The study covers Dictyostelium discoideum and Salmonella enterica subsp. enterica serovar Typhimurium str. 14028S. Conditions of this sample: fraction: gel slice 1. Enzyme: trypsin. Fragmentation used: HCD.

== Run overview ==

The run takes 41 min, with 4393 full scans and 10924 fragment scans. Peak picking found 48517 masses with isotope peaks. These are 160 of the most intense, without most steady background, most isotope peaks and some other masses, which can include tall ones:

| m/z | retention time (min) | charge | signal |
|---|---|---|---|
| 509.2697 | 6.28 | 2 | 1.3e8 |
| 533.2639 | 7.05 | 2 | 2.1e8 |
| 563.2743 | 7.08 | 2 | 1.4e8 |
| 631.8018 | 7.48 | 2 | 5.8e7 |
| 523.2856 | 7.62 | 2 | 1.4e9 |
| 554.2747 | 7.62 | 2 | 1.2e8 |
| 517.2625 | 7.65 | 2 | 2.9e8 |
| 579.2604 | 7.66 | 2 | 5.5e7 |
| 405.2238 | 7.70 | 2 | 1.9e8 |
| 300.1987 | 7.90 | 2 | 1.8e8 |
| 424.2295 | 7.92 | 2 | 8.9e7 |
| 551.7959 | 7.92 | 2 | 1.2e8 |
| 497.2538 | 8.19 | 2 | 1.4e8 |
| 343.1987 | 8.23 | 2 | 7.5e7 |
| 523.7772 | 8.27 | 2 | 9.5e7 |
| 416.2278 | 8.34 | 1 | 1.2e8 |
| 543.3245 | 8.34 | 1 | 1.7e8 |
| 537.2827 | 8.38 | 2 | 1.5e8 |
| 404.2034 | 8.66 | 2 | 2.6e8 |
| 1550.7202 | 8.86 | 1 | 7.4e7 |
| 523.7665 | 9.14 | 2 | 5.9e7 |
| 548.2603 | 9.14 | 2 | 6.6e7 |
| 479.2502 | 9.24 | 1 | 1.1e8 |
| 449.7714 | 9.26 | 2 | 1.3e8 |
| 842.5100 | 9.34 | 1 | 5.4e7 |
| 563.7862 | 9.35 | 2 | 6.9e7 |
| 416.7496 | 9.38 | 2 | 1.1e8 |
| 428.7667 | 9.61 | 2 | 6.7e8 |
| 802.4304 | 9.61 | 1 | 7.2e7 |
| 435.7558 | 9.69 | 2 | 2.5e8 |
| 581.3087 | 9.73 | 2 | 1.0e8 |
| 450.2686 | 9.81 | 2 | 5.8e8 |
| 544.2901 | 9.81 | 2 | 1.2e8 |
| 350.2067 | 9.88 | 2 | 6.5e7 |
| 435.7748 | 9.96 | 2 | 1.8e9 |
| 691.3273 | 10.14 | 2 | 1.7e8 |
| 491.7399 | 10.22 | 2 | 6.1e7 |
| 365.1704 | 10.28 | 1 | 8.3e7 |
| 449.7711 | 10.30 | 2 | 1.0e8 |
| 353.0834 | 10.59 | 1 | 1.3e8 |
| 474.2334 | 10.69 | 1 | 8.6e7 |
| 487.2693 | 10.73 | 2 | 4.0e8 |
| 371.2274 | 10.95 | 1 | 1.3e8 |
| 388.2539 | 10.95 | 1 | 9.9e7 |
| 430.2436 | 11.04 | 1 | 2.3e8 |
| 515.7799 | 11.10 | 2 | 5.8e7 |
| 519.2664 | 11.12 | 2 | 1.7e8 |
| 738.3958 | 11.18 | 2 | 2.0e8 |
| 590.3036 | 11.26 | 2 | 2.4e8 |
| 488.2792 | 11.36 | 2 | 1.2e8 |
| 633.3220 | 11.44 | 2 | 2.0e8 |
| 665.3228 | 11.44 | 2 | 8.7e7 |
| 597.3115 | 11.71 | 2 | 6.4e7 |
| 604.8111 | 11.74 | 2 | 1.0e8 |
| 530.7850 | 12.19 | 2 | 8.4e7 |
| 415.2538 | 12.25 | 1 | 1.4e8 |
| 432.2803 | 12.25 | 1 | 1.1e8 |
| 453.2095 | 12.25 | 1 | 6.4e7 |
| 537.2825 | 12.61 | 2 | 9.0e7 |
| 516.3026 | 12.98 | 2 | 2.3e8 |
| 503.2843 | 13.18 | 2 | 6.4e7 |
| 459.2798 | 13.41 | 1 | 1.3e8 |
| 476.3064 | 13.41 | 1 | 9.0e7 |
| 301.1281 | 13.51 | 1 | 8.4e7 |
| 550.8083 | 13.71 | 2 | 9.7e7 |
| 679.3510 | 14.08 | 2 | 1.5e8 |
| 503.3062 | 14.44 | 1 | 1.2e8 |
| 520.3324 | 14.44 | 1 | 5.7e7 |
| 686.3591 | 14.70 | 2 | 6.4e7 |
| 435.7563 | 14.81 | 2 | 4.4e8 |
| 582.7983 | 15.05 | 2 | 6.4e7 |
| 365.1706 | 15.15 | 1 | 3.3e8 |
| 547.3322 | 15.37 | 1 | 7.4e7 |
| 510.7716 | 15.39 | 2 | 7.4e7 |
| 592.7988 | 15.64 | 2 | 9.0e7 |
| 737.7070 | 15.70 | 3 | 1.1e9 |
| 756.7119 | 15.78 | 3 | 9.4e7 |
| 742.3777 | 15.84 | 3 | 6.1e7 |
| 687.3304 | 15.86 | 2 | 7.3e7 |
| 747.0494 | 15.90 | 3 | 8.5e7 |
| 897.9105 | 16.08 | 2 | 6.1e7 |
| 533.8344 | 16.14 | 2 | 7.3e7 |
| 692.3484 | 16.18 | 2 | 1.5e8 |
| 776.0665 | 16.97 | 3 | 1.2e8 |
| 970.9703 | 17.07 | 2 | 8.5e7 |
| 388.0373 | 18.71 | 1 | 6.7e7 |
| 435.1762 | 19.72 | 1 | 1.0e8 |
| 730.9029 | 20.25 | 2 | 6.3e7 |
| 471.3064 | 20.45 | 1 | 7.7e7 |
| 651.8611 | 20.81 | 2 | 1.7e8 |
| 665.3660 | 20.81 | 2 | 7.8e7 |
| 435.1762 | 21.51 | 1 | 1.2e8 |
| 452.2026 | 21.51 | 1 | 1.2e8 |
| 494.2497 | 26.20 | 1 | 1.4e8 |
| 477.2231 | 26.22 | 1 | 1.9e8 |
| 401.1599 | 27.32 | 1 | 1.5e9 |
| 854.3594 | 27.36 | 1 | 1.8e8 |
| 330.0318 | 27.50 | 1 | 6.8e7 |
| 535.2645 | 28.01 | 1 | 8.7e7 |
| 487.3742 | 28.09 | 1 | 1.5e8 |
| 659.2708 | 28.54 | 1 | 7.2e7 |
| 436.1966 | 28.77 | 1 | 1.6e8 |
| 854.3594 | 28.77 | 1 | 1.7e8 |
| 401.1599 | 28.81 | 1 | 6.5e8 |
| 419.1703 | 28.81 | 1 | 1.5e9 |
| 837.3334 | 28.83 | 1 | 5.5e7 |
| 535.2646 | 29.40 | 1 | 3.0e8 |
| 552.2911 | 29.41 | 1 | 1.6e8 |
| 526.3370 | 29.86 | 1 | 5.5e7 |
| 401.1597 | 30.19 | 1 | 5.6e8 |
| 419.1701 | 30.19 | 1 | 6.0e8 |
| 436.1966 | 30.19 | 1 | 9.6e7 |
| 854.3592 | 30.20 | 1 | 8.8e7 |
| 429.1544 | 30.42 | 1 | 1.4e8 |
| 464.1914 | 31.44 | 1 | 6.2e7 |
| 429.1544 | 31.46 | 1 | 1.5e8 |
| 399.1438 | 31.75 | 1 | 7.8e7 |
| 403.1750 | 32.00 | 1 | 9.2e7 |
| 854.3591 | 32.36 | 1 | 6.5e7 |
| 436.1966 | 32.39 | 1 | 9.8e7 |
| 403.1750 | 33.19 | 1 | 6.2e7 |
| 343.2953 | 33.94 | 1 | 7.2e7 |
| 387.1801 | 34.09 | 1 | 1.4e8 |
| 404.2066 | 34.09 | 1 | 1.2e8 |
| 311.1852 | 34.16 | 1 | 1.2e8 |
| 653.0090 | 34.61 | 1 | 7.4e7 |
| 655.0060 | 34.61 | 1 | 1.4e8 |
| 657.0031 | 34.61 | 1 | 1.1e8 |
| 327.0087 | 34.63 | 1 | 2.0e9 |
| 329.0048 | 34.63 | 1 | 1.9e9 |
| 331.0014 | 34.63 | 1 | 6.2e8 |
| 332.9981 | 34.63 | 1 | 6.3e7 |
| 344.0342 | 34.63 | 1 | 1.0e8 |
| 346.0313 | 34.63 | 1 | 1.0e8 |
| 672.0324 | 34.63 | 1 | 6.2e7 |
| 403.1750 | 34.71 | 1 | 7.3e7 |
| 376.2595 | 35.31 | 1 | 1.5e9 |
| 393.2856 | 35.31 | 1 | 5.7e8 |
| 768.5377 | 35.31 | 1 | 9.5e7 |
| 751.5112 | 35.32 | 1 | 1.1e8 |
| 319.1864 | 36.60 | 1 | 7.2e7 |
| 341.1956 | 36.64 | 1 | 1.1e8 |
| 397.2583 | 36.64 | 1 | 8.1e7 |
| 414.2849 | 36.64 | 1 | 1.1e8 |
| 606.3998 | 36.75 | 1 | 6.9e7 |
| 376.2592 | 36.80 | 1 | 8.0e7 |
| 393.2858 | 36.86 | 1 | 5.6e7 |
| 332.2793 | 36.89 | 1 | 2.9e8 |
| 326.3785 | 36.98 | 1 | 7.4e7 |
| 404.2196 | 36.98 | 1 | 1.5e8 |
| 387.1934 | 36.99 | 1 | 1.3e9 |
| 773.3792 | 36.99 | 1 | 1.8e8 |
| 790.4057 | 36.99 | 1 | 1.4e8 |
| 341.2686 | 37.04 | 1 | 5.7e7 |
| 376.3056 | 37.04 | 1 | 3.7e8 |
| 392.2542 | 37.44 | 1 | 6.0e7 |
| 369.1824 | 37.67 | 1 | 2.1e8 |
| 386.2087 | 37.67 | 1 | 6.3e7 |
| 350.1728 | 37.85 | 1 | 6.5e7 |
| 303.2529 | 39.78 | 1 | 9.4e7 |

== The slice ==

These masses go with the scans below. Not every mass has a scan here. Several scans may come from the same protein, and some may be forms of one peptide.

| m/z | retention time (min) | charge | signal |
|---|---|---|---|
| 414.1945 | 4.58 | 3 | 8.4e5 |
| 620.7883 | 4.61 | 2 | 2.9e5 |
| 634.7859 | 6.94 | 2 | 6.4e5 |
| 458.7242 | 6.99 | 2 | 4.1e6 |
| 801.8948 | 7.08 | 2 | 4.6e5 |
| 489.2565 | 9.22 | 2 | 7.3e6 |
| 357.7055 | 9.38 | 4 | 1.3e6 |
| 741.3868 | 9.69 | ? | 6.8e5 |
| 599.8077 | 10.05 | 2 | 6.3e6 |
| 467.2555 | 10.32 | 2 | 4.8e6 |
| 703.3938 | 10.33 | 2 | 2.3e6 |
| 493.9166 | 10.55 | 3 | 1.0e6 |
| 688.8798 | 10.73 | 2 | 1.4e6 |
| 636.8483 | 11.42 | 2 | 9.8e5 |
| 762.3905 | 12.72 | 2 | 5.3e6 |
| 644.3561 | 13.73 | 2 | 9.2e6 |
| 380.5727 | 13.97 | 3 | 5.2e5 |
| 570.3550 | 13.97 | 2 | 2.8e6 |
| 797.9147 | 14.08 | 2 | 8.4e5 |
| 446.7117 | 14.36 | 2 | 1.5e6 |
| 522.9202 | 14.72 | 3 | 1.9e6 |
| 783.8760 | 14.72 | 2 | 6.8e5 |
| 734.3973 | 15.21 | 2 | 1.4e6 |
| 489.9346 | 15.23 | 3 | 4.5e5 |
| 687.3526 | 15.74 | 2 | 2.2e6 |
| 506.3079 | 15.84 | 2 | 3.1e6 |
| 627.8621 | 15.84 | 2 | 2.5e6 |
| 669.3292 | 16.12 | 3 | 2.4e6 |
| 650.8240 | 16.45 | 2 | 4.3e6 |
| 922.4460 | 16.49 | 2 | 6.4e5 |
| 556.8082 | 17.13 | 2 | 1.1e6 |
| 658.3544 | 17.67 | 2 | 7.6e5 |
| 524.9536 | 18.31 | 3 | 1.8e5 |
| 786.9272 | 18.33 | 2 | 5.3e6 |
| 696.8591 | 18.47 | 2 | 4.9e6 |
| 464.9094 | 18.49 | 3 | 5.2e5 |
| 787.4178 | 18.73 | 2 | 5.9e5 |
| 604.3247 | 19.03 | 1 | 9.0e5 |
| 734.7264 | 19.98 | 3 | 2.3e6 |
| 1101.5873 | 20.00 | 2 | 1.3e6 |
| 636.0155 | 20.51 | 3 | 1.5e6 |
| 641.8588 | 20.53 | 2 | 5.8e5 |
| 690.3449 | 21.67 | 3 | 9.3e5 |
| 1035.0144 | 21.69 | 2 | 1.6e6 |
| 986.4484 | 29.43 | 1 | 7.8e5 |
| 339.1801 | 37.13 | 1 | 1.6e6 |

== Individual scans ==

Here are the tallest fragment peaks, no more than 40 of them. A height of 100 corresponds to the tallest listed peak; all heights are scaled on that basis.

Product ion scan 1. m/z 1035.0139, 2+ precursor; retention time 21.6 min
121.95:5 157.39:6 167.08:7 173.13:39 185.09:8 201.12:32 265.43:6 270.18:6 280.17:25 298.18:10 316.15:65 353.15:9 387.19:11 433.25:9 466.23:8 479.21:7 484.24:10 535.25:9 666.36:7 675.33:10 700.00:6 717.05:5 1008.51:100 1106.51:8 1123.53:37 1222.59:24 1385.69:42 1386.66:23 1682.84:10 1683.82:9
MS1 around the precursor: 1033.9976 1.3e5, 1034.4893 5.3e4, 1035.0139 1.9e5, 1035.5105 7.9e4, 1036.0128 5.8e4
Fragment ions: y8 1008.51; y9 1123.53; y10 1222.59; y11 1385.69; y14 1682.84; b2 201.12; b3 316.15; b4 387.19; b5 484.24; y9-NH3 1106.51; b5-H2O 466.23; b7-H2O 666.36; a2 173.13; int. PS-H2O 167.08; int. PS 185.09; int. PSI-H2O 280.17; int. PSI 298.18; int. PSIYVD 675.33
Peptide call: SIDAPSIYVDPFENNFIK - strong

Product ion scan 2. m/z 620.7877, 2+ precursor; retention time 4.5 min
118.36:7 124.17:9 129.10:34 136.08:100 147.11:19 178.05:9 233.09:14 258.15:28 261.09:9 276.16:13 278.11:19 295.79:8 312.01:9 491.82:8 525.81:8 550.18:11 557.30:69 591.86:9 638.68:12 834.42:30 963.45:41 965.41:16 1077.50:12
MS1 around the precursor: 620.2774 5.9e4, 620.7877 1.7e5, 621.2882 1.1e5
Fragment ions: y1 147.11; y2 276.16; y7 834.42; y8 963.45; y9 1077.50; b2 278.11; b8 965.41; y1-H2O 129.10; y2-H2O 258.15; b2-NH3 261.09; imm Y 136.08
Peptide call: YNESEVKDEK - very strong

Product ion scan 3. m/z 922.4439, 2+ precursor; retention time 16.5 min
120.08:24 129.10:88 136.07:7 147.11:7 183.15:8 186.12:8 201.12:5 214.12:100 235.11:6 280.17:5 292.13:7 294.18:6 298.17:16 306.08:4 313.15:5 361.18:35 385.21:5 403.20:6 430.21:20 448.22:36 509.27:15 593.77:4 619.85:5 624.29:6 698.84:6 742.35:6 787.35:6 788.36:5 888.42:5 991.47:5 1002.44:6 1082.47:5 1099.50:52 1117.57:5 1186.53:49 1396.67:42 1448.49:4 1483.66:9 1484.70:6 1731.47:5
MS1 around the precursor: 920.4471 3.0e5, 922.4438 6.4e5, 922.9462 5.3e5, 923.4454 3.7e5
Fragment ions: y1 147.11; y2 294.18; y4 509.27; y5 624.29; y6 787.35; y8 1002.44; y9 1099.50; y10 1186.53; y10^2 593.77; y12 1396.67; y12^2 698.84; y13^2 742.35; b2 214.12; b3 361.18; b4 448.22; y9-NH3 1082.47; b4-H2O 430.21; a1 129.10; a2 186.12; int. IS 201.12; int. FS 235.11; int. SPI-H2O 280.17; int. QY 292.13; int. SPI 298.17; int. PSQ 313.15; imm F 120.08; imm Y 136.07
Peptide call: (+57.02)-VGFSPISPSQYDTNFK - moderate

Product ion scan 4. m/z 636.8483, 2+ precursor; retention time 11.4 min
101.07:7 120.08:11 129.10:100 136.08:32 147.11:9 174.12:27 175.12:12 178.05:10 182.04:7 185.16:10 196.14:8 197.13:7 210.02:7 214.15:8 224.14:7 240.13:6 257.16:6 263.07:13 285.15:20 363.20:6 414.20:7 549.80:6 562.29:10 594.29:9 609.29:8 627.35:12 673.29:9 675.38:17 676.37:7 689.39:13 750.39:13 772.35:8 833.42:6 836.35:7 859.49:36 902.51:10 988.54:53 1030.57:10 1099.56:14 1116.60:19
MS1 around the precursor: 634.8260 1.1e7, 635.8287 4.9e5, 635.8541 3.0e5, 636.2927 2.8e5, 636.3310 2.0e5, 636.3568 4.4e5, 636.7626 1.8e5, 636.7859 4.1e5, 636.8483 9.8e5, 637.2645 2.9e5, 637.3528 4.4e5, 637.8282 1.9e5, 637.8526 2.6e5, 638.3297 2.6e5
Fragment ions: y1 175.12; y6 689.39; y8 859.49; y9 988.54; y10 1116.60; b2 285.15; b3 414.20; y10-NH3 1099.56; y10-H2O^2 549.80; a1 129.10; a2 257.16; imm Q 101.07
Peptide call: (+57.02)-VQEGLNSLTVR - strong

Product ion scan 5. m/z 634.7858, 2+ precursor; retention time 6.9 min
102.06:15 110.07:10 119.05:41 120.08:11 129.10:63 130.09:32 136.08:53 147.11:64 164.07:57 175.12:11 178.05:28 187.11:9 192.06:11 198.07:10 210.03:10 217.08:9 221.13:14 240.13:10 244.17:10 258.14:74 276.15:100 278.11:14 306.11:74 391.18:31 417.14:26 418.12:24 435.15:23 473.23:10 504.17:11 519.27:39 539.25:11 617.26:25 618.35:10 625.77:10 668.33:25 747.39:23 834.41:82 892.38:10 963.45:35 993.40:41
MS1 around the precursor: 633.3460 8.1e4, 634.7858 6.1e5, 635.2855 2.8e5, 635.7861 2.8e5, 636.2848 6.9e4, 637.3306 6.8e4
Relative to scan 2, the neutral mass is about 28.00 Da heavier. The peaks in common include that scan's y1, y2, y7 and y8. Moved by the same mass: that scan's b2 to 306.11, b8 to 993.40.
Fragment ions: y1 147.11; y2 276.15; y3 391.18; y4 519.27; y5 618.35; y6 747.39; y7 834.41; y8 963.45; y9^2 539.25; b1 192.06; b2 306.11; b3 435.15; b8 993.40; y1-H2O 129.10; y1-NH3 130.09; y2-H2O 258.14; y8-H2O^2 473.23; b3-H2O 417.14; b3-NH3 418.12; b4-H2O 504.17; a1 164.07; a2 278.11; prec-H2O^2 625.77; int. ES 217.08; imm E 102.06; imm Y 136.08
Peptide call: (+27.99)-YNESEVKDEK - strong

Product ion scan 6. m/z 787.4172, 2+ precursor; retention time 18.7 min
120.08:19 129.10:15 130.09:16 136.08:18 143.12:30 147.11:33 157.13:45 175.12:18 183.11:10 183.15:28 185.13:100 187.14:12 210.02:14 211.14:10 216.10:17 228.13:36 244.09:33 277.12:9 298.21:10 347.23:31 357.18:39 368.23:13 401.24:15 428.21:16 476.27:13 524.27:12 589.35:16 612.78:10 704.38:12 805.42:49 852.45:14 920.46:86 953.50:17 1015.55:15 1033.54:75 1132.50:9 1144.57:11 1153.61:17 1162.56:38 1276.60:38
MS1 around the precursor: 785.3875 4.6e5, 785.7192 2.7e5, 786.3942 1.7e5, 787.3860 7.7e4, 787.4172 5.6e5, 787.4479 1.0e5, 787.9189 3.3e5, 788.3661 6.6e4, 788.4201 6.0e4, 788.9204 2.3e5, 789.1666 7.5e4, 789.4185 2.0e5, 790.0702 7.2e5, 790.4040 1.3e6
Fragment ions: y1 147.11; y3 347.23; y4 476.27; y5 589.35; y6 704.38; y7 805.42; y8 920.46; y9 1033.54; y10 1162.56; y11 1276.60; b2 185.13; b3 298.21; y1-H2O 129.10; y1-NH3 130.09; y10-H2O 1144.57; b5-NH3 524.27; b8-H2O 852.45; a2 157.13; int. NQ(+0.98)-CO 216.10; int. LN 228.13; int. NQ(+0.98) 244.09; int. LNQ(+0.98) 357.18; int. ALNQ(+0.98) 428.21
Peptide call: IALNQ(+0.98)LDTDIESLK - strong; alternatively IALN(+0.98)QLDTDIESLK - very weak
These differ only in where the modification sits.

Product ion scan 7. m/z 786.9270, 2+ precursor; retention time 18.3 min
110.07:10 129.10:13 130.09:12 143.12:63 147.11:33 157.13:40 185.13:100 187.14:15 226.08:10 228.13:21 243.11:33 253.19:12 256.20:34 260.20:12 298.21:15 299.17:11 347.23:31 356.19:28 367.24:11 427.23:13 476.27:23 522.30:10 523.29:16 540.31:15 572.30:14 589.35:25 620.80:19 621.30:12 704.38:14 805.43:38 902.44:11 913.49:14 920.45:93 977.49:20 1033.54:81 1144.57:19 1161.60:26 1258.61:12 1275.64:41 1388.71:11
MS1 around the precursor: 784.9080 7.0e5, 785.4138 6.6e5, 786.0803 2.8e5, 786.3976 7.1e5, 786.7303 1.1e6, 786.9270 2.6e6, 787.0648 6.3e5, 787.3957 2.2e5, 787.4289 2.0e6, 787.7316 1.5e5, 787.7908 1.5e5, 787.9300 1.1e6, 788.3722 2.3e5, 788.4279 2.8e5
Compared with scan 6, the neutral mass is about 0.98 Da lighter. Shared peaks include scan 6's y1, y3, y4, y5, y6, y7, y8 and y9. Moved by the same mass: scan 6's y10 to 1161.60, y11 to 1275.64.
Fragment ions: y1 147.11; y2 260.20; y3 347.23; y4 476.27; y5 589.35; y6 704.38; y7 805.43; y8 920.45; y9 1033.54; y10 1161.60; y11 1275.64; b2 185.13; b3 298.21; b5 540.31; y1-H2O 129.10; y1-NH3 130.09; y8-H2O 902.44; y10-NH3 1144.57; y10-H2O^2 572.30; y11-NH3 1258.61; b5-H2O 522.30; b5-NH3 523.29; a2 157.13; int. LN 228.13; int. NQ 243.11; int. ALN 299.17; int. LNQ 356.19; int. ALNQ 427.23
Peptide call: IALNQLDTDIESLK - very strong

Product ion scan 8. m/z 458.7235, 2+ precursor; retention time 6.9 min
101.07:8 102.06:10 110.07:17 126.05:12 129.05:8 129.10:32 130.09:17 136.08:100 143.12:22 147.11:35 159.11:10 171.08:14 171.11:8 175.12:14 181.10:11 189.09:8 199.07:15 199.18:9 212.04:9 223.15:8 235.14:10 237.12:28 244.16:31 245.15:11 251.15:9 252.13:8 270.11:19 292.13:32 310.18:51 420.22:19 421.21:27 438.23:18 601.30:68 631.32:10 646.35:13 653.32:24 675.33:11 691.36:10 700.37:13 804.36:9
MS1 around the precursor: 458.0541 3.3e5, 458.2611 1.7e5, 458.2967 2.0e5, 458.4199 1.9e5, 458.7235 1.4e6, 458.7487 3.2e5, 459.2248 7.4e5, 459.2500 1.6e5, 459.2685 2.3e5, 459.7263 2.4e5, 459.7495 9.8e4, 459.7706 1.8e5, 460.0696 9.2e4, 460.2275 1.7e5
Fragment ions: y1 147.11; y2 310.18; y3 438.23; y4 601.30; y5 700.37; y1-H2O 129.10; y1-NH3 130.09; y3-H2O 420.22; y3-NH3 421.21; b2-H2O 199.07; a1 102.06; a2 189.09; int. YQ 292.13; imm Q 101.07; imm Y 136.08
Peptide call: ESVYQYK - very strong

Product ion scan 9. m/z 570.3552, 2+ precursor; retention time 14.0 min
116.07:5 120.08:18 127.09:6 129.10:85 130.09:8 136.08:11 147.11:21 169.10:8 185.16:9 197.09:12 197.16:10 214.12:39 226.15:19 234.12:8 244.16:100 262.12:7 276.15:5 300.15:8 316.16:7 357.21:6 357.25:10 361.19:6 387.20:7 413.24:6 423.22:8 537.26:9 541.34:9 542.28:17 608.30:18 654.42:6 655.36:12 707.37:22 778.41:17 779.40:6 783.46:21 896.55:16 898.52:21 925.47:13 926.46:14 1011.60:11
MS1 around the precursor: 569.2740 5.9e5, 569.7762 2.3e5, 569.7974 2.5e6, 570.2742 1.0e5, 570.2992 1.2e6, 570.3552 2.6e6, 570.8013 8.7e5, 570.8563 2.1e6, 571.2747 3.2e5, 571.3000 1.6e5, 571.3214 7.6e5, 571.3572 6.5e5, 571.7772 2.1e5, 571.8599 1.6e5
Fragment ions: y1 147.11; y2 244.16; y3 357.25; y8 898.52; y9 1011.60; b3 357.21; b5 541.34; b6 654.42; b7 783.46; b8 896.55; y1-H2O 129.10; y1-NH3 130.09; y2-H2O 226.15; int. LDA 300.15; int. LDAL 413.24
Peptide call: KLDALLEIPK - very strong
Likely interfering peptide: VNFAVANFEK (2+, m/z 569.80): b2 214.12; y2 276.15; b3 361.19; y3 423.22; y4 537.26; y5 608.30; y6 707.37; y7 778.41; y8 925.47

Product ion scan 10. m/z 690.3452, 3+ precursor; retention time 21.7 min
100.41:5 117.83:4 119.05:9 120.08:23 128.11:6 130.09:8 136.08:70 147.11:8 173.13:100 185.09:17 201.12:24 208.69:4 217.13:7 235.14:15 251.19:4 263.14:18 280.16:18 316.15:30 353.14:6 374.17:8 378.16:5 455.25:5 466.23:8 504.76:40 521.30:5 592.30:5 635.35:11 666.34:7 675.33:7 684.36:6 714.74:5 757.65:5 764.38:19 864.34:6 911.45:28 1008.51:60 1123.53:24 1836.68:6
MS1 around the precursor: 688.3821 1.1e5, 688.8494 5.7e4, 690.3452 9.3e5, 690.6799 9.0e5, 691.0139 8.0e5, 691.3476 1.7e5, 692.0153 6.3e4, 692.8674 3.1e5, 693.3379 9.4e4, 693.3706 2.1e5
The same neutral mass as scan 1, at another charge and at about the same time. Recurring here: scan 1's b2, b3, y8 and y9.
Fragment ions: y1 147.11; y4 521.30; y5 635.35; y6 764.38; y7 911.45; y8 1008.51; y8^2 504.76; y9 1123.53; b2 201.12; b3 316.15; b7 684.36; y1-NH3 130.09; b5-H2O 466.23; b7-H2O 666.34; a2 173.13; int. PS 185.09; int. YV-CO 235.14; int. YV 263.14; int. PFE 374.17; int. YVD 378.16; int. PSIYVD 675.33; imm F 120.08; imm Y 136.08
Peptide call: SIDAPSIYVDPFENNFIK - very strong

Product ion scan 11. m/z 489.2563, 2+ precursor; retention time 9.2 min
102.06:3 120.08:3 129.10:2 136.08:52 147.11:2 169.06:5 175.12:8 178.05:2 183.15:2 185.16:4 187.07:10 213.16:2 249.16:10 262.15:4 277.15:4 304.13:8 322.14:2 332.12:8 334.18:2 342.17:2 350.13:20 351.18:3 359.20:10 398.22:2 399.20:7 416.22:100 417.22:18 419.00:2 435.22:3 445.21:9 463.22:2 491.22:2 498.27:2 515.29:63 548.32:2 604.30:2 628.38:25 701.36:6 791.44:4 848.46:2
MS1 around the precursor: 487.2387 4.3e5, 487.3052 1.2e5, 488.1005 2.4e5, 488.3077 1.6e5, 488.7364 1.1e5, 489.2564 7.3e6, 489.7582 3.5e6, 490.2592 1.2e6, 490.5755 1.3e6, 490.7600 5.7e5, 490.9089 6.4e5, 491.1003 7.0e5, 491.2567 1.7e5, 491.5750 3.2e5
Fragment ions: y1 175.12; y2 262.15; y3 359.20; y4 416.22; y5 515.29; y6 628.38; y7 791.44; y8 848.46; b2 187.07; b3 350.13; b4 463.22; y3-NH3 342.17; y4-H2O 398.22; y4-NH3 399.20; y5-NH3 498.27; b2-H2O 169.06; b3-H2O 332.12; b4-H2O 445.21; a1 102.06; a3 322.14; a4 435.22; int. LV-CO 185.16; int. LV 213.16; int. YL-CO 249.16; int. YL 277.15; int. GYL 334.18; imm Y 136.08
Peptide call: EGYLVGPSR - very strong

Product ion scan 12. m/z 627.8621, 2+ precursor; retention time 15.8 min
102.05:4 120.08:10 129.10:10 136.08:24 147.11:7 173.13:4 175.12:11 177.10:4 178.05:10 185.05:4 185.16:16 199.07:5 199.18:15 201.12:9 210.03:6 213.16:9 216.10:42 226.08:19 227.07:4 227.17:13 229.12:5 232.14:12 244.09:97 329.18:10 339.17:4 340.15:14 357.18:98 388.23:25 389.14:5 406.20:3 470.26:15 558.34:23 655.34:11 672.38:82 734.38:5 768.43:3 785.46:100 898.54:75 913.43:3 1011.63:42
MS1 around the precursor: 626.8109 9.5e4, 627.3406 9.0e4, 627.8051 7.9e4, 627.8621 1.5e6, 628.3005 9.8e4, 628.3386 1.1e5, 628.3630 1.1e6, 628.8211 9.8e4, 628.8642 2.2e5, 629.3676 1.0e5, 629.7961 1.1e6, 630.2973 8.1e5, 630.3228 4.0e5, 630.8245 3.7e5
Fragment ions: y1 175.12; y2 232.14; y4 388.23; y6 558.34; y7 672.38; y8 785.46; y9 898.54; y10 1011.63; b2 244.09; b3 357.18; b4 470.26; y7-NH3 655.34; y8-NH3 768.43; b2-H2O 226.08; b2-NH3 227.07; b3-H2O 339.17; b3-NH3 340.15; a2 216.10; a3 329.18; int. LL-CO 199.18; int. LL 227.17; imm E 102.05
Peptide call: NELLINGLGVGR - very strong

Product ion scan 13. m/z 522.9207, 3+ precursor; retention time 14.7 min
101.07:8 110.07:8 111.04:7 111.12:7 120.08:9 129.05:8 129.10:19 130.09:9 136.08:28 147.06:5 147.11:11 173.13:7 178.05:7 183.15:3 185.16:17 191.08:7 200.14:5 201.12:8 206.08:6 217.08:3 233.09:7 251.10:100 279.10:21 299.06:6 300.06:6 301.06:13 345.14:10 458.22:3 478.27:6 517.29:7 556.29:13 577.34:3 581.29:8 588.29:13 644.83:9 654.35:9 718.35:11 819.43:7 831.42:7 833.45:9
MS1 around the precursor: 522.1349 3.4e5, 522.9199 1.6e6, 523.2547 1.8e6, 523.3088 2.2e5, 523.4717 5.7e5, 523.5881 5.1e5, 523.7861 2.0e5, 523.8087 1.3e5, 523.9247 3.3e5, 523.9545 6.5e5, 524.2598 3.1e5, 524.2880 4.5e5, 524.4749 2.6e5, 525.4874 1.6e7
Fragment ions: y1 147.11; y5 581.29; y6 718.35; y7 831.42; y10^2 588.29; y11^2 644.83; b2 279.10; y1-H2O 129.10; y1-NH3 130.09; y5-CH4SO 517.29; y6-CH4SO 654.35; y10-CH4SO^2 556.29; a2 251.10; int. LS-CO 173.13; int. LS 201.12; int. SE 217.08; int. SEQ 345.14; int. LSEQ 458.22; imm Q 101.07; imm H 110.07; imm Y 136.08
Peptide call: DYLSEQIHSLSM(+15.99)K - strong

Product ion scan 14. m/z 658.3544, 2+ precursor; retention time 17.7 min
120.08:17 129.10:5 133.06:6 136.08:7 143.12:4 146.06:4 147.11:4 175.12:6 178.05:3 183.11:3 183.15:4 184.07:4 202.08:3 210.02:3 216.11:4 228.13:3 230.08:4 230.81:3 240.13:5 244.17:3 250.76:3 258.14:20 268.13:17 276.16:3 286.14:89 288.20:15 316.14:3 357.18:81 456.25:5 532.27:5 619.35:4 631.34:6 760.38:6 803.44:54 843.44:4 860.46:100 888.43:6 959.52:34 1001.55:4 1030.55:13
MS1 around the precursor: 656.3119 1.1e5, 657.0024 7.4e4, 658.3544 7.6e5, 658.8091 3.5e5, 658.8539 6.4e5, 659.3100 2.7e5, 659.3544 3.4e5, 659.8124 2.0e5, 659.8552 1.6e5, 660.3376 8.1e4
Fragment ions: y1 175.12; y2 276.16; y5 619.35; y7 803.44; y8 860.46; y9 959.52; b3 286.14; b4 357.18; b5 456.25; b3-H2O 268.13; a3 258.14; int. AVG 228.13; imm F 120.08
Peptide call: (+27.99)-GSIAVGPSPFVTR - moderate; alternatively GS(+27.99)IAVGPSPFVTR - very weak
These differ only in where the modification sits.

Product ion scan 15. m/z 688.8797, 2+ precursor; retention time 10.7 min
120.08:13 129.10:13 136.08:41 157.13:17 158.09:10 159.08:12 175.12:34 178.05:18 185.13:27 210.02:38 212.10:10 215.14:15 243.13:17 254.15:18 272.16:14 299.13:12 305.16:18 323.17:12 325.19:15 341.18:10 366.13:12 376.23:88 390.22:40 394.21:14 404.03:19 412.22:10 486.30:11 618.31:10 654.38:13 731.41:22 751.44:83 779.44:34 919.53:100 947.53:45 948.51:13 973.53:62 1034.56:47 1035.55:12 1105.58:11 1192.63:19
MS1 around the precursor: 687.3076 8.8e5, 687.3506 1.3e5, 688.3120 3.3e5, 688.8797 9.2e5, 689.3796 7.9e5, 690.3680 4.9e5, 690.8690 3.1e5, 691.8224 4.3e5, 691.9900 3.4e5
Fragment ions: y1 175.12; y4 486.30; y6 654.38; y7 751.44; y7^2 376.23; y9 919.53; y10 1034.56; y12 1192.63; b2 185.13; b3 272.16; y1-NH3 158.09; b3-H2O 254.15; b4-H2O 325.19; a2 157.13; int. AS 159.08; int. IT 215.14
Peptide call: LASAS(+27.99)PAPPAPITR - moderate

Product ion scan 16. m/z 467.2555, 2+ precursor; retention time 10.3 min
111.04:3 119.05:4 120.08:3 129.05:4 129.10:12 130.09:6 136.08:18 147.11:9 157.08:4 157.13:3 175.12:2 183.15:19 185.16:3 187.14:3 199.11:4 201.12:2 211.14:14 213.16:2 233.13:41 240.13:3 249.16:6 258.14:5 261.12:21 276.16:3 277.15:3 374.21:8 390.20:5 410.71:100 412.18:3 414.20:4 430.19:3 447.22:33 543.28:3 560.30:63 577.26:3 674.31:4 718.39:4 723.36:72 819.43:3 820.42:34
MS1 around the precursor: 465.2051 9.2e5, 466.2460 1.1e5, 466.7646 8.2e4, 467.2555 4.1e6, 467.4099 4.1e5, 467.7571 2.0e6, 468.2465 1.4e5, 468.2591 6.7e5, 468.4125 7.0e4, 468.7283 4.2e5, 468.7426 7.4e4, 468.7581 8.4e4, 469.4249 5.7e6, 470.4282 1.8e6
Fragment ions: y1 147.11; y2 276.16; y3 390.20; y4 447.22; y5 560.30; y6 723.36; y7 820.42; y7^2 410.71; b2 211.14; b3 374.21; y1-H2O 129.10; y1-NH3 130.09; y2-H2O 258.14; y4-NH3 430.19; y5-NH3 543.28; a2 183.15; int. PY-CO 233.13; int. YL-CO 249.16; int. PY 261.12; int. YL 277.15; int. LGNE 414.20; int. PYLGNE 674.31; imm Y 136.08
Peptide call: LPYLGNEK - very strong

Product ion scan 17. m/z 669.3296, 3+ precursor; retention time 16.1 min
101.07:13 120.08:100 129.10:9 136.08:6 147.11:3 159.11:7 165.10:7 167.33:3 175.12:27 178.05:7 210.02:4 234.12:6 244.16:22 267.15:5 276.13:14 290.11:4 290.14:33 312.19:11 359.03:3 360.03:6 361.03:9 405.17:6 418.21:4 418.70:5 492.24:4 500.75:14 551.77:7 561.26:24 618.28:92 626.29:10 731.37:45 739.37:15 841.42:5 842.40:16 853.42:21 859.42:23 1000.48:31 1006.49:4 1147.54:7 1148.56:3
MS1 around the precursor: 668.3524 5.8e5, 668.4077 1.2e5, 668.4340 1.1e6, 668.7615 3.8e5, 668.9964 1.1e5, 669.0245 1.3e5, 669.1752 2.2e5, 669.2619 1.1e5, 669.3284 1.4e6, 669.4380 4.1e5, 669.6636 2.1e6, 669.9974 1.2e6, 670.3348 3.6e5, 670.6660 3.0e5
Fragment ions: y1 175.12; y2 290.14; y3 405.17; y5 561.26; y6 618.28; y7 731.37; y8 859.42; y9 1006.49; b6 626.29; b7 739.37; b8 853.42; b9 1000.48; b9^2 500.75; b10 1147.54; y8-H2O 841.42; y8-NH3 842.40; b8-H2O^2 418.21; b8-NH3^2 418.70; b9-NH3^2 492.24; a2 159.11; int. FQ 276.13; imm Q 101.07; imm F 120.08
Peptide call: SVSHSQINFFQLGGVDDR - very strong

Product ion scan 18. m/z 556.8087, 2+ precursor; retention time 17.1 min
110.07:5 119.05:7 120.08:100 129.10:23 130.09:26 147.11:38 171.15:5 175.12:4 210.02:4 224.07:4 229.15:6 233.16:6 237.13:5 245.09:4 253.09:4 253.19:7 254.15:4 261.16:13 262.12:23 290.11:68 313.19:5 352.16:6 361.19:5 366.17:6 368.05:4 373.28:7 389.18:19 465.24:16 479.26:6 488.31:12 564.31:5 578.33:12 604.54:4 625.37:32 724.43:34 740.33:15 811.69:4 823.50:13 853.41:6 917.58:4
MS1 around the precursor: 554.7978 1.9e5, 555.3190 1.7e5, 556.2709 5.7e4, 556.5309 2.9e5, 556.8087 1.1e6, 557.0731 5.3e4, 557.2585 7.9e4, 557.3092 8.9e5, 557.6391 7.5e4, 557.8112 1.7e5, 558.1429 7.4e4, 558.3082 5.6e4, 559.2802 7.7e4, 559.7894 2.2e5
Fragment ions: y1 147.11; y3 373.28; y4 488.31; y5 625.37; y5^2 313.19; y6 724.43; y7 823.50; b2 290.11; b3 389.18; b6 740.33; b7 853.41; y1-H2O 129.10; y1-NH3 130.09; a2 262.12; a3 361.19; int. VH 237.13; int. HD 253.09; int. VHD 352.16; int. HDL 366.17; int. VHDL 465.24; int. HDLL 479.26; imm H 110.07; imm F 120.08
Peptide call: (+27.99)-NFVVHDLLK - strong

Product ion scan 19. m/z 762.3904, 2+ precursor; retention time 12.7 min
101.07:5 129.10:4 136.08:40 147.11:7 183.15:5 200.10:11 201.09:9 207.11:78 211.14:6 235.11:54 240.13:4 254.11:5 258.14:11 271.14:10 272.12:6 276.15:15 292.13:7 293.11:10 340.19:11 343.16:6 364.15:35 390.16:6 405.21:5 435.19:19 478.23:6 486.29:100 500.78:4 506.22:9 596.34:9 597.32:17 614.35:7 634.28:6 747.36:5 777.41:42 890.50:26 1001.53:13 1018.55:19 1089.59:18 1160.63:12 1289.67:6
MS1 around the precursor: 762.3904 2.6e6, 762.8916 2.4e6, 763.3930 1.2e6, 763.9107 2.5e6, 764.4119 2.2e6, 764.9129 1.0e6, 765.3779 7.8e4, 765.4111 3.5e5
Fragment ions: y1 147.11; y2 276.15; y4 486.29; y5 614.35; y6 777.41; y7 890.50; y8 1018.55; y9 1089.59; y10 1160.63; y11 1289.67; b2 235.11; b3 364.15; b4 435.19; b5 506.22; b6 634.28; b7 747.36; y1-H2O 129.10; y2-H2O 258.14; y5-H2O 596.34; y5-NH3 597.32; y8-NH3 1001.53; y8-H2O^2 500.78; a2 207.11; a5 478.23; int. PI-CO 183.15; int. AQ 200.10; int. EA 201.09; int. PI 211.14; int. EAA-H2O 254.11; int. AAQ 271.14; int. EAA 272.12; int. YQ 292.13; int. YE 293.11; int. PIE 340.19; int. QIY 405.21; imm Q 101.07; imm Y 136.08
Peptide call: AYEAAQIYQPIEK - very strong

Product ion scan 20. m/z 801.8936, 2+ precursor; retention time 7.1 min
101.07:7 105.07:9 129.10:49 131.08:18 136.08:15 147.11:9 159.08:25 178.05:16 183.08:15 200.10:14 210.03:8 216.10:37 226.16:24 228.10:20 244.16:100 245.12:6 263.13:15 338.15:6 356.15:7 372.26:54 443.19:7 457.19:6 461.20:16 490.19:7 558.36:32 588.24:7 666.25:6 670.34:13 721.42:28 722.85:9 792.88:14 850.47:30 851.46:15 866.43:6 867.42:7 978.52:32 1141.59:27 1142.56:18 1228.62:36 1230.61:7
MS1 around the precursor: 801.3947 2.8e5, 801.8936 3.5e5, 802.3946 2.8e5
Fragment ions: y1 147.11; y2 244.16; y3 372.26; y5 558.36; y6 721.42; y7 850.47; y8 978.52; y9 1141.59; y10 1228.62; b2 159.08; b5 461.20; y1-H2O 129.10; y2-H2O 226.16; y11-NH3^2 670.34; b3-H2O 228.10; b4-H2O 356.15; b5-H2O 443.19; a2 131.08; prec-NH3^2 792.88; int. SQ 216.10; imm Q 101.07; imm Y 136.08
Peptide call: GTSQSYQEYSVKPK picked at isotope +1 - very strong

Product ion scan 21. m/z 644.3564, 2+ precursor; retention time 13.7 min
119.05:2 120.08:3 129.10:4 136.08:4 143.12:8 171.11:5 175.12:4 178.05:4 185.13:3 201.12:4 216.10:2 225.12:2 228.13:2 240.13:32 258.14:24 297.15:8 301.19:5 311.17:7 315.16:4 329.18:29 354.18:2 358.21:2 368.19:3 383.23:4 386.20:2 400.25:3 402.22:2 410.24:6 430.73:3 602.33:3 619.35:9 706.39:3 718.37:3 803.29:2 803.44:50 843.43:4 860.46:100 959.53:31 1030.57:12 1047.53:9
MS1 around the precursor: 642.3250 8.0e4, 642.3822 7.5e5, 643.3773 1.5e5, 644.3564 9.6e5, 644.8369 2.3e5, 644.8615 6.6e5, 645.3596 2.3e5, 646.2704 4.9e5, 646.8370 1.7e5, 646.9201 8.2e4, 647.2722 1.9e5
Fragment ions: y1 175.12; y5 619.35; y6 706.39; y7 803.44; y7^2 402.22; y8 860.46; y8^2 430.73; y9 959.53; y10 1030.57; b3 258.14; b4 329.18; y3-NH3 358.21; y5-NH3 602.33; y8-NH3 843.43; b3-H2O 240.13; b4-H2O 311.17; b5-H2O 410.24; a4 301.19; int. AV-CO 143.12; int. AV 171.11; int. IA 185.13; int. SI 201.12; int. AVG 228.13; imm F 120.08
Peptide call: GSIAVGPSPFVTR - very strong

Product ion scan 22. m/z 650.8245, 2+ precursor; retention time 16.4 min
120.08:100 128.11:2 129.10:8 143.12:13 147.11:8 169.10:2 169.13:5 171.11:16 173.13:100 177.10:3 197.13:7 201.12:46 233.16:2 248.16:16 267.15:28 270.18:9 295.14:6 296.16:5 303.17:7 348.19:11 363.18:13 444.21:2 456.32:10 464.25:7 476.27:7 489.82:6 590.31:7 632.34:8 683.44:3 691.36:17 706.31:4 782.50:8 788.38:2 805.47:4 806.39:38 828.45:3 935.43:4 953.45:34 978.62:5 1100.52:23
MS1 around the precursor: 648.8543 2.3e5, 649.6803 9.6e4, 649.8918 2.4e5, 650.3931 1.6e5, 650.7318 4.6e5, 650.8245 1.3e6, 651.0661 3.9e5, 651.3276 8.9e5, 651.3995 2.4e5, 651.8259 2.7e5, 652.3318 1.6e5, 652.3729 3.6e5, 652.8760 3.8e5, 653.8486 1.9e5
Fragment ions: y1 147.11; y2 248.16; y3 363.18; y4 476.27; y5 590.31; y6 691.36; y7 806.39; y8 953.45; y9 1100.52; b2 201.12; b3 348.19; y1-H2O 129.10; y7-H2O 788.38; y8-H2O 935.43; a2 173.13; int. FF-CO 267.15; int. FF 295.14; int. DTNI 444.21; imm F 120.08
Peptide call: SLFFDTNIDTK - very strong

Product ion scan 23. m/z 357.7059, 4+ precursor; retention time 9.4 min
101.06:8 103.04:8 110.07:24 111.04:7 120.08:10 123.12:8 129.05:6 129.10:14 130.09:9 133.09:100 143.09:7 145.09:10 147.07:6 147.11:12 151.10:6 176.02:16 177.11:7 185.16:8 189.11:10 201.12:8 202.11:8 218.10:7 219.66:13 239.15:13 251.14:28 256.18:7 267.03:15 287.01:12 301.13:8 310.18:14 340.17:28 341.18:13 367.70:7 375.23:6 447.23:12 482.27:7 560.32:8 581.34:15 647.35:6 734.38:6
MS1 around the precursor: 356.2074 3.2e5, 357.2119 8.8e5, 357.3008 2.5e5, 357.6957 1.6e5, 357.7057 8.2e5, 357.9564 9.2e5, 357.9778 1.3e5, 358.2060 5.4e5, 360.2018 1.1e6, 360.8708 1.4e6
Fragment ions: y1 147.11; y2 310.18; y3 447.23; y4 560.32; y5 647.35; y6 734.38; y6^2 367.70; y1-H2O 129.10; y1-NH3 130.09; a2 185.16; int. RPLD 482.27; imm H 110.07
Peptide call: LVRPLDSSLHYK - very strong

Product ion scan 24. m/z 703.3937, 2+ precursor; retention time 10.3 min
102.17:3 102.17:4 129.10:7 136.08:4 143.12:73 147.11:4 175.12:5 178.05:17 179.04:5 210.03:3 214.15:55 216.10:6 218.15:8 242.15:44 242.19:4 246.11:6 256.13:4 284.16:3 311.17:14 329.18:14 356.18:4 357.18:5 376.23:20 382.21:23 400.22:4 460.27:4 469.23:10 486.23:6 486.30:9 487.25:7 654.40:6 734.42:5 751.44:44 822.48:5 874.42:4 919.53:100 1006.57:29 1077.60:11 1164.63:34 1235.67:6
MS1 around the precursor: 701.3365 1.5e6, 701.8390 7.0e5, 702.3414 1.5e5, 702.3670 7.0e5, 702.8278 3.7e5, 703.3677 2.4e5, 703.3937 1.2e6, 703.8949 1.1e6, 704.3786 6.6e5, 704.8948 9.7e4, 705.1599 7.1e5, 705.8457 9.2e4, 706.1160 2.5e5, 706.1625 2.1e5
Fragment ions: y1 175.12; y4 486.30; y6 654.40; y7 751.44; y7^2 376.23; y8 822.48; y9 919.53; y9^2 460.27; y10 1006.57; y11 1077.60; y12 1164.63; y13 1235.67; b2 242.15; b3 329.18; b4 400.22; b5 487.25; y7-NH3 734.42; b3-H2O 311.17; b4-H2O 382.21; b5-H2O 469.23; a1 143.12; a2 214.15; int. SAS 246.11; int. ASP 256.13
Peptide call: (+57.02)-LASASPAPPAPITR - moderate

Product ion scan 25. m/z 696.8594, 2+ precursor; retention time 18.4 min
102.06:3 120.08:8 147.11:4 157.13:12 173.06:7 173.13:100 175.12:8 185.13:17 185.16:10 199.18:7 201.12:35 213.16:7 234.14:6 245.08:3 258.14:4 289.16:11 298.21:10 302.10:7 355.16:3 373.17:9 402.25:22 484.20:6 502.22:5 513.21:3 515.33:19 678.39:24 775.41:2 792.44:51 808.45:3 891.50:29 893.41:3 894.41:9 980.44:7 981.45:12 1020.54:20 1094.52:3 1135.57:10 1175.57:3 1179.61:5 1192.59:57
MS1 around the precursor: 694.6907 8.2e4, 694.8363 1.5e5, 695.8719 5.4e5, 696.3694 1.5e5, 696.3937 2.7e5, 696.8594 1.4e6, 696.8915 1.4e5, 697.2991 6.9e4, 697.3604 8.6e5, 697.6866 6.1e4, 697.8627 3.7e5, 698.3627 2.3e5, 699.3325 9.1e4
Fragment ions: y1 175.12; y2 289.16; y3 402.25; y4 515.33; y5 678.39; y6 792.44; y7 891.50; y8 1020.54; y9 1135.57; y10 1192.59; b2 201.12; b3 258.14; b4 373.17; b5 502.22; y6-NH3 775.41; y10-NH3 1175.57; b4-H2O 355.16; b5-H2O 484.20; a2 173.13; int. GD 173.06; int. DE 245.08; int. GDE 302.10; imm E 102.06
Peptide call: SLGDEVNYILNR - very strong

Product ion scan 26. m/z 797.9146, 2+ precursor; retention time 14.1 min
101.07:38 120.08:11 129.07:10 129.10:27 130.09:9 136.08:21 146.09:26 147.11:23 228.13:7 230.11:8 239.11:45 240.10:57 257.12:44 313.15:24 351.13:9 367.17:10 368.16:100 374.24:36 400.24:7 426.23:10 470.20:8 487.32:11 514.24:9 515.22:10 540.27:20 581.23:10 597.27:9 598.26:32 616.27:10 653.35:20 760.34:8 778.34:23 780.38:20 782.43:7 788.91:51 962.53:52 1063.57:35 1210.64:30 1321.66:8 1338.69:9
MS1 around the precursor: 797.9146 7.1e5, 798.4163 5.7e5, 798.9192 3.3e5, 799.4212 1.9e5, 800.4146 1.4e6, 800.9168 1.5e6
Fragment ions: y1 147.11; y3 374.24; y4 487.32; y7^2 400.24; y8 962.53; y9 1063.57; y10 1210.64; y11 1338.69; b2 257.12; y1-H2O 129.10; y1-NH3 130.09; y7-NH3 782.43; y11-NH3 1321.66; b2-H2O 239.11; b2-NH3 240.10; b3-H2O 367.17; b3-NH3 368.16; b4-H2O 514.24; b4-NH3 515.22; b5-NH3 616.27; b6-H2O 778.34; a1 101.07; prec-H2O^2 788.91; int. IN 228.13; int. PSQ 313.15; int. PSQI 426.23; int. PSQIN 540.27; imm F 120.08; imm Y 136.08
Peptide call: QQQFTYPSQINIK - very strong

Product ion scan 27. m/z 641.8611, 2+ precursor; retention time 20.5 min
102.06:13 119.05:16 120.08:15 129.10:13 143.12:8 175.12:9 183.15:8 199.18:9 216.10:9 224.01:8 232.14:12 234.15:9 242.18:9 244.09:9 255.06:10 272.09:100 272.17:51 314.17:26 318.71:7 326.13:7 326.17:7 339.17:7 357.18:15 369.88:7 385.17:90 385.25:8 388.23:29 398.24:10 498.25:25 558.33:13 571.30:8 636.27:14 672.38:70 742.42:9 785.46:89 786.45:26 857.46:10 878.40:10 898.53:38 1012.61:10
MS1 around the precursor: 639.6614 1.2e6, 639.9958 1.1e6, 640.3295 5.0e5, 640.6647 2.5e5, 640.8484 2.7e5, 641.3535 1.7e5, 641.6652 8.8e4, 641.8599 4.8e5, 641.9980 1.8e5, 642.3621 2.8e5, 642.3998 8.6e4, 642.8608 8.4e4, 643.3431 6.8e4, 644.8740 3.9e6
Relative to scan 12, this peptide measures about 28.00 Da heavier. Shared peaks include that scan's y1, y2, y4, y6, y7, y8 and y9. Moved by the same mass: scan 12's b2 to 272.09, b3 to 385.17, b4 to 498.25.
Fragment ions: y1 175.12; y2 232.14; y4 388.23; y6 558.33; y7 672.38; y8 785.46; y9 898.53; b2 272.09; b3 385.17; b4 498.25; b2-NH3 255.06; a2 244.09; a3 357.18; int. LING 398.24; imm E 102.06
Peptide call: (+27.99)-NELLINGLGVGR - strong

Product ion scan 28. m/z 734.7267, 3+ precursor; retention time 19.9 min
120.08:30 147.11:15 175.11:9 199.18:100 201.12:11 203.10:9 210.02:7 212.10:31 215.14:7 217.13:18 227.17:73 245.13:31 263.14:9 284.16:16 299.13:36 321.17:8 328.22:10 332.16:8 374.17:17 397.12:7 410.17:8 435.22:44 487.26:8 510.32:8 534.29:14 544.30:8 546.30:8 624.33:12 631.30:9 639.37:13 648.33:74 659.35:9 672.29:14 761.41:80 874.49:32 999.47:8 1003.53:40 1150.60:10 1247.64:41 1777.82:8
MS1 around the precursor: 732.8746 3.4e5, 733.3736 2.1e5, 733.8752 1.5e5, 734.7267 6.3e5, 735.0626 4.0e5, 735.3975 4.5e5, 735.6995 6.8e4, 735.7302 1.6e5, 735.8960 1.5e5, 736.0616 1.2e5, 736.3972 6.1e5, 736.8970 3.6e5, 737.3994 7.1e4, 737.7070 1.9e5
Fragment ions: y1 147.11; y3 321.17; y4 435.22; y5 534.29; y6 648.33; y7 761.41; y8 874.49; y9 1003.53; y10 1150.60; y11 1247.64; y11^2 624.33; b2 227.17; b3 328.22; y6-NH3 631.30; b5-H2O 510.32; b6-H2O 639.37; a2 199.18; int. TT-CO 175.11; int. TV 201.12; int. TT 203.10; int. PN 212.10; int. PF-CO 217.13; int. PF 245.13; int. PNS 299.13; int. SPF 332.16; int. PFE 374.17; int. PNSPFE 672.29; imm F 120.08
Peptide call: LITTVEPNSPFEILNVNSSK - very strong

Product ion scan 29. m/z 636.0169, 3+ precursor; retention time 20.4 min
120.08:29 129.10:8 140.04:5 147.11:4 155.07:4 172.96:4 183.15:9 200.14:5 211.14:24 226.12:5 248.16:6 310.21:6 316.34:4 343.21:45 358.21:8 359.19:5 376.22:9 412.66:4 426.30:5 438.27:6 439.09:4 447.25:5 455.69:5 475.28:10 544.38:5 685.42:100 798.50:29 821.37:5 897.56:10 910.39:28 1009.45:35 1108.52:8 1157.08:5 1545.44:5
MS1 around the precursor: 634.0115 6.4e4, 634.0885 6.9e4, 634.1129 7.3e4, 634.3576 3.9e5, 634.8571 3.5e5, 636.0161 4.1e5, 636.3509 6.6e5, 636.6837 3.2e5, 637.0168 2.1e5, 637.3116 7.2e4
Fragment ions: y1 147.11; y2 248.16; y3 376.22; y4 475.28; y6 685.42; y6^2 343.21; y7 798.50; y8 897.56; b7 910.39; b7^2 455.69; b8 1009.45; b9 1108.52; y1-H2O 129.10; y3-H2O 358.21; y3-NH3 359.19; b2-H2O 226.12; int. LP-CO 183.15; int. LP 211.14; int. VLP 310.21; int. PLVQ 438.27; imm F 120.08
Peptide call: DKEFFDQVVLPLVQTK - very strong

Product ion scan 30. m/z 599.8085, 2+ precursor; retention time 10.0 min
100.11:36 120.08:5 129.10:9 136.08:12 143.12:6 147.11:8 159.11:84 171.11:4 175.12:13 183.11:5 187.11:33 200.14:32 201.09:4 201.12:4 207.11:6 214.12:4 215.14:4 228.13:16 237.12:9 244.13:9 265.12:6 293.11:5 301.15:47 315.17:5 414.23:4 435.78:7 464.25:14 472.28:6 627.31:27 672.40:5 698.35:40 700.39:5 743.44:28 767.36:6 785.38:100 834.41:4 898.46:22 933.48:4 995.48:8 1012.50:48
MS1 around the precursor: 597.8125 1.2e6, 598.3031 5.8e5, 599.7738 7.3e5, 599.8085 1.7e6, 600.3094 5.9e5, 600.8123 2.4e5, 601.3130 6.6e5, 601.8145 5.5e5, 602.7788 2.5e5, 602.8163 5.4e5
Fragment ions: y1 175.12; y4 464.25; y5 627.31; y6 698.35; y7 785.38; y8 898.46; y9 1012.50; b2 187.11; b3 301.15; b4 414.23; y7-H2O 767.36; y9-NH3 995.48; a2 159.11; int. LS-H2O 183.11; int. NL-CO 200.14; int. LS 201.12; int. VN 214.12; int. NL 228.13; int. NLS 315.17; imm Y 136.08
Peptide call: SVNLSAYSTTR - very strong

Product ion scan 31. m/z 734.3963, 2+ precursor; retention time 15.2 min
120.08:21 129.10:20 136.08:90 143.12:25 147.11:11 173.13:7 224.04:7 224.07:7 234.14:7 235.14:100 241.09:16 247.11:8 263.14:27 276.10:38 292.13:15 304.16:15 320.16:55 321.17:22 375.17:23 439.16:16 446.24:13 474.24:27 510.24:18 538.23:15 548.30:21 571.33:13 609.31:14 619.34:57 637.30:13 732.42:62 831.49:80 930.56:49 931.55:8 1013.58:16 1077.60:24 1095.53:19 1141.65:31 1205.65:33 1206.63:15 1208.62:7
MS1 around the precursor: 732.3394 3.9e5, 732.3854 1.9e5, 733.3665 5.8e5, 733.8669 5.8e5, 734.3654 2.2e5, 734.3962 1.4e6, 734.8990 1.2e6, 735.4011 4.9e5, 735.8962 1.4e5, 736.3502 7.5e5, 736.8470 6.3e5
Fragment ions: y1 147.11; y2 234.14; y3 321.17; y5 548.30; y6 619.34; y7 732.42; y8 831.49; y9 930.56; y10 1077.60; y12 1205.65; b2 263.14; b3 320.16; b5 538.23; b6 637.30; y1-H2O 129.10; y12-CH4SO 1141.65; a2 235.14; a5 510.24; a6 609.31; int. M(+15.99)V 247.11; int. GAM(+15.99) 276.10; int. YGA 292.13; int. GAM(+15.99)V 375.17; int. YGAM(+15.99) 439.16; imm Y 136.08
Peptide call: VYGAM(+15.99)VVIANLSSK - very strong

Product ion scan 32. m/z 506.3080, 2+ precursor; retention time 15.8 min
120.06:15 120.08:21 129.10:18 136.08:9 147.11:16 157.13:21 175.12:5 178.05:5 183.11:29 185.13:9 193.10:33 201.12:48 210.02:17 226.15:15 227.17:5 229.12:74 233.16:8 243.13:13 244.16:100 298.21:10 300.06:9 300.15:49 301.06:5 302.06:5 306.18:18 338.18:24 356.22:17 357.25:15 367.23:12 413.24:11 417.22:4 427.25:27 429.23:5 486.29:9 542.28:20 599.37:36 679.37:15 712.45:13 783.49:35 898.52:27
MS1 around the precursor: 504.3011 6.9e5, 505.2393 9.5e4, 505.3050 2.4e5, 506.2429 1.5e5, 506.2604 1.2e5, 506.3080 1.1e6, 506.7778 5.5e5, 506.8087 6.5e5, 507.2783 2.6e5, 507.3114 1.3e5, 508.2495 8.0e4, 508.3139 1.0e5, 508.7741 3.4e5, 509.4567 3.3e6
Relative to scan 9, the neutral mass is about 128.09 Da lighter. The peaks in common include that scan's y1, y2, y3 and y8. Shifted by that mass: scan 9's b3 to 229.12 (b2 here), b5 to 413.24 (b4 here).
Fragment ions: y1 147.11; y2 244.16; y3 357.25; y4 486.29; y5 599.37; y6 712.45; y7 783.49; y8 898.52; b2 229.12; b3 300.15; b4 413.24; y1-H2O 129.10; y2-H2O 226.15; a2 201.12; int. AL-CO 157.13; int. AL 185.13; int. LL 227.17; int. LE 243.13; int. ALL 298.21; int. LLE 356.22; int. ALLE 427.25
Peptide call: LDALLEIPK - very strong

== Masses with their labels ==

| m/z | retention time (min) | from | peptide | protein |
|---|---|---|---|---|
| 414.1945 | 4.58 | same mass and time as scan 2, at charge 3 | YNESEVKDEK | abpF |
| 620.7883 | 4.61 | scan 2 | YNESEVKDEK | abpF |
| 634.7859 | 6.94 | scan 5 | (+27.99)-YNESEVKDEK | abpF |
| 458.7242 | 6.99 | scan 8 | ESVYQYK | abpF |
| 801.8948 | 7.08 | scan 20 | GTSQSYQEYSVKPK picked at isotope +1 | abpF |
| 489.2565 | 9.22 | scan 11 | EGYLVGPSR | abpF |
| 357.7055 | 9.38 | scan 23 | LVRPLDSSLHYK | abpF |
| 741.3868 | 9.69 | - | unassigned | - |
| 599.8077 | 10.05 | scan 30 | SVNLSAYSTTR | abpF |
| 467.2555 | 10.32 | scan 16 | LPYLGNEK | abpF |
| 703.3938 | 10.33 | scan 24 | (+57.02)-LASASPAPPAPITR (uncertain) | abpF, if the peptide is right |
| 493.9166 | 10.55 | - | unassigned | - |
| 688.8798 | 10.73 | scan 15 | LASAS(+27.99)PAPPAPITR (uncertain) | abpF, if the peptide is right |
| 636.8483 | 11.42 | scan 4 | (+57.02)-VQEGLNSLTVR | abpF |
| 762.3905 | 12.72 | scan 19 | AYEAAQIYQPIEK | abpF |
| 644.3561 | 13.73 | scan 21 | GSIAVGPSPFVTR | abpF |
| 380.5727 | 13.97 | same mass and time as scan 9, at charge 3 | KLDALLEIPK | abpF |
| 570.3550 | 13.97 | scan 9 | KLDALLEIPK | abpF |
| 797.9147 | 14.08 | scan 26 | QQQFTYPSQINIK | abpF |
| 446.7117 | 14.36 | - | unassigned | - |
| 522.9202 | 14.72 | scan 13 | DYLSEQIHSLSM(+15.99)K | abpF |
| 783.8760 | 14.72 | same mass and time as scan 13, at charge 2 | DYLSEQIHSLSM(+15.99)K | abpF |
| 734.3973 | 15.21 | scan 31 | VYGAM(+15.99)VVIANLSSK | abpF |
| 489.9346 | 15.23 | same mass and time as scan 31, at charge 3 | VYGAM(+15.99)VVIANLSSK | abpF |
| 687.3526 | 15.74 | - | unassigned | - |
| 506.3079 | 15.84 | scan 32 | LDALLEIPK | abpF |
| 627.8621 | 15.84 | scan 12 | NELLINGLGVGR | abpF |
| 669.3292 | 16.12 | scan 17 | SVSHSQINFFQLGGVDDR | abpF |
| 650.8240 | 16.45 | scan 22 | SLFFDTNIDTK | abpF |
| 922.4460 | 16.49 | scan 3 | (+57.02)-VGFSPISPSQYDTNFK (uncertain) | abpF, if the peptide is right |
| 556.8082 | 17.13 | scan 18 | (+27.99)-NFVVHDLLK | abpF |
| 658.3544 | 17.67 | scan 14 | (+27.99)-GSIAVGPSPFVTR (site uncertain) | abpF |
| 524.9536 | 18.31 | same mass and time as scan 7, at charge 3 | IALNQLDTDIESLK | abpF |
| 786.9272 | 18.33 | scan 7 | IALNQLDTDIESLK | abpF |
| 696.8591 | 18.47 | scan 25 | SLGDEVNYILNR | abpF |
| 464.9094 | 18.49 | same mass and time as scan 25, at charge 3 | SLGDEVNYILNR | abpF |
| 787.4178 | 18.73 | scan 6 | IALNQ(+0.98)LDTDIESLK (site uncertain) | abpF |
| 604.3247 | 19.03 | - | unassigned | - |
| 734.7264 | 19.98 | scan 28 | LITTVEPNSPFEILNVNSSK | abpF |
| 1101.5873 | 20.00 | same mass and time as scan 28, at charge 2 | LITTVEPNSPFEILNVNSSK | abpF |
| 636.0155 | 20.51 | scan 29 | DKEFFDQVVLPLVQTK | abpF |
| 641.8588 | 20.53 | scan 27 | (+27.99)-NELLINGLGVGR | abpF |
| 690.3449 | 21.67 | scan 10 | SIDAPSIYVDPFENNFIK | abpF |
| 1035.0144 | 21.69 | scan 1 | SIDAPSIYVDPFENNFIK | abpF |
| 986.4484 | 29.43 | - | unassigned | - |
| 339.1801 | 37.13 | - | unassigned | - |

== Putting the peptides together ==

- Scans 1, 2, 4, 5, 6, 7, 8, 9, 10, 11, 12, 13, 14, 16, 17, 18, 19, 20, 21, 22, 23, 25, 26, 27, 28, 29, 30, 31 and 32: 24 peptides of Actin-binding protein F (abpF, Q54ET6). These scans cover residues 712-729, 850-862, 869-903, 912-923, 951-959, 970-980, 1019-1032, 1040-1051, 1091-1100, 1191-1202, 1206-1225, 1284-1299, 1372-1385, 1493-1505, 1648-1661, 1664-1686, 1689-1699 and 1819-1849 of its 2364 residues. Scans 3, 15 and 24 may belong here too.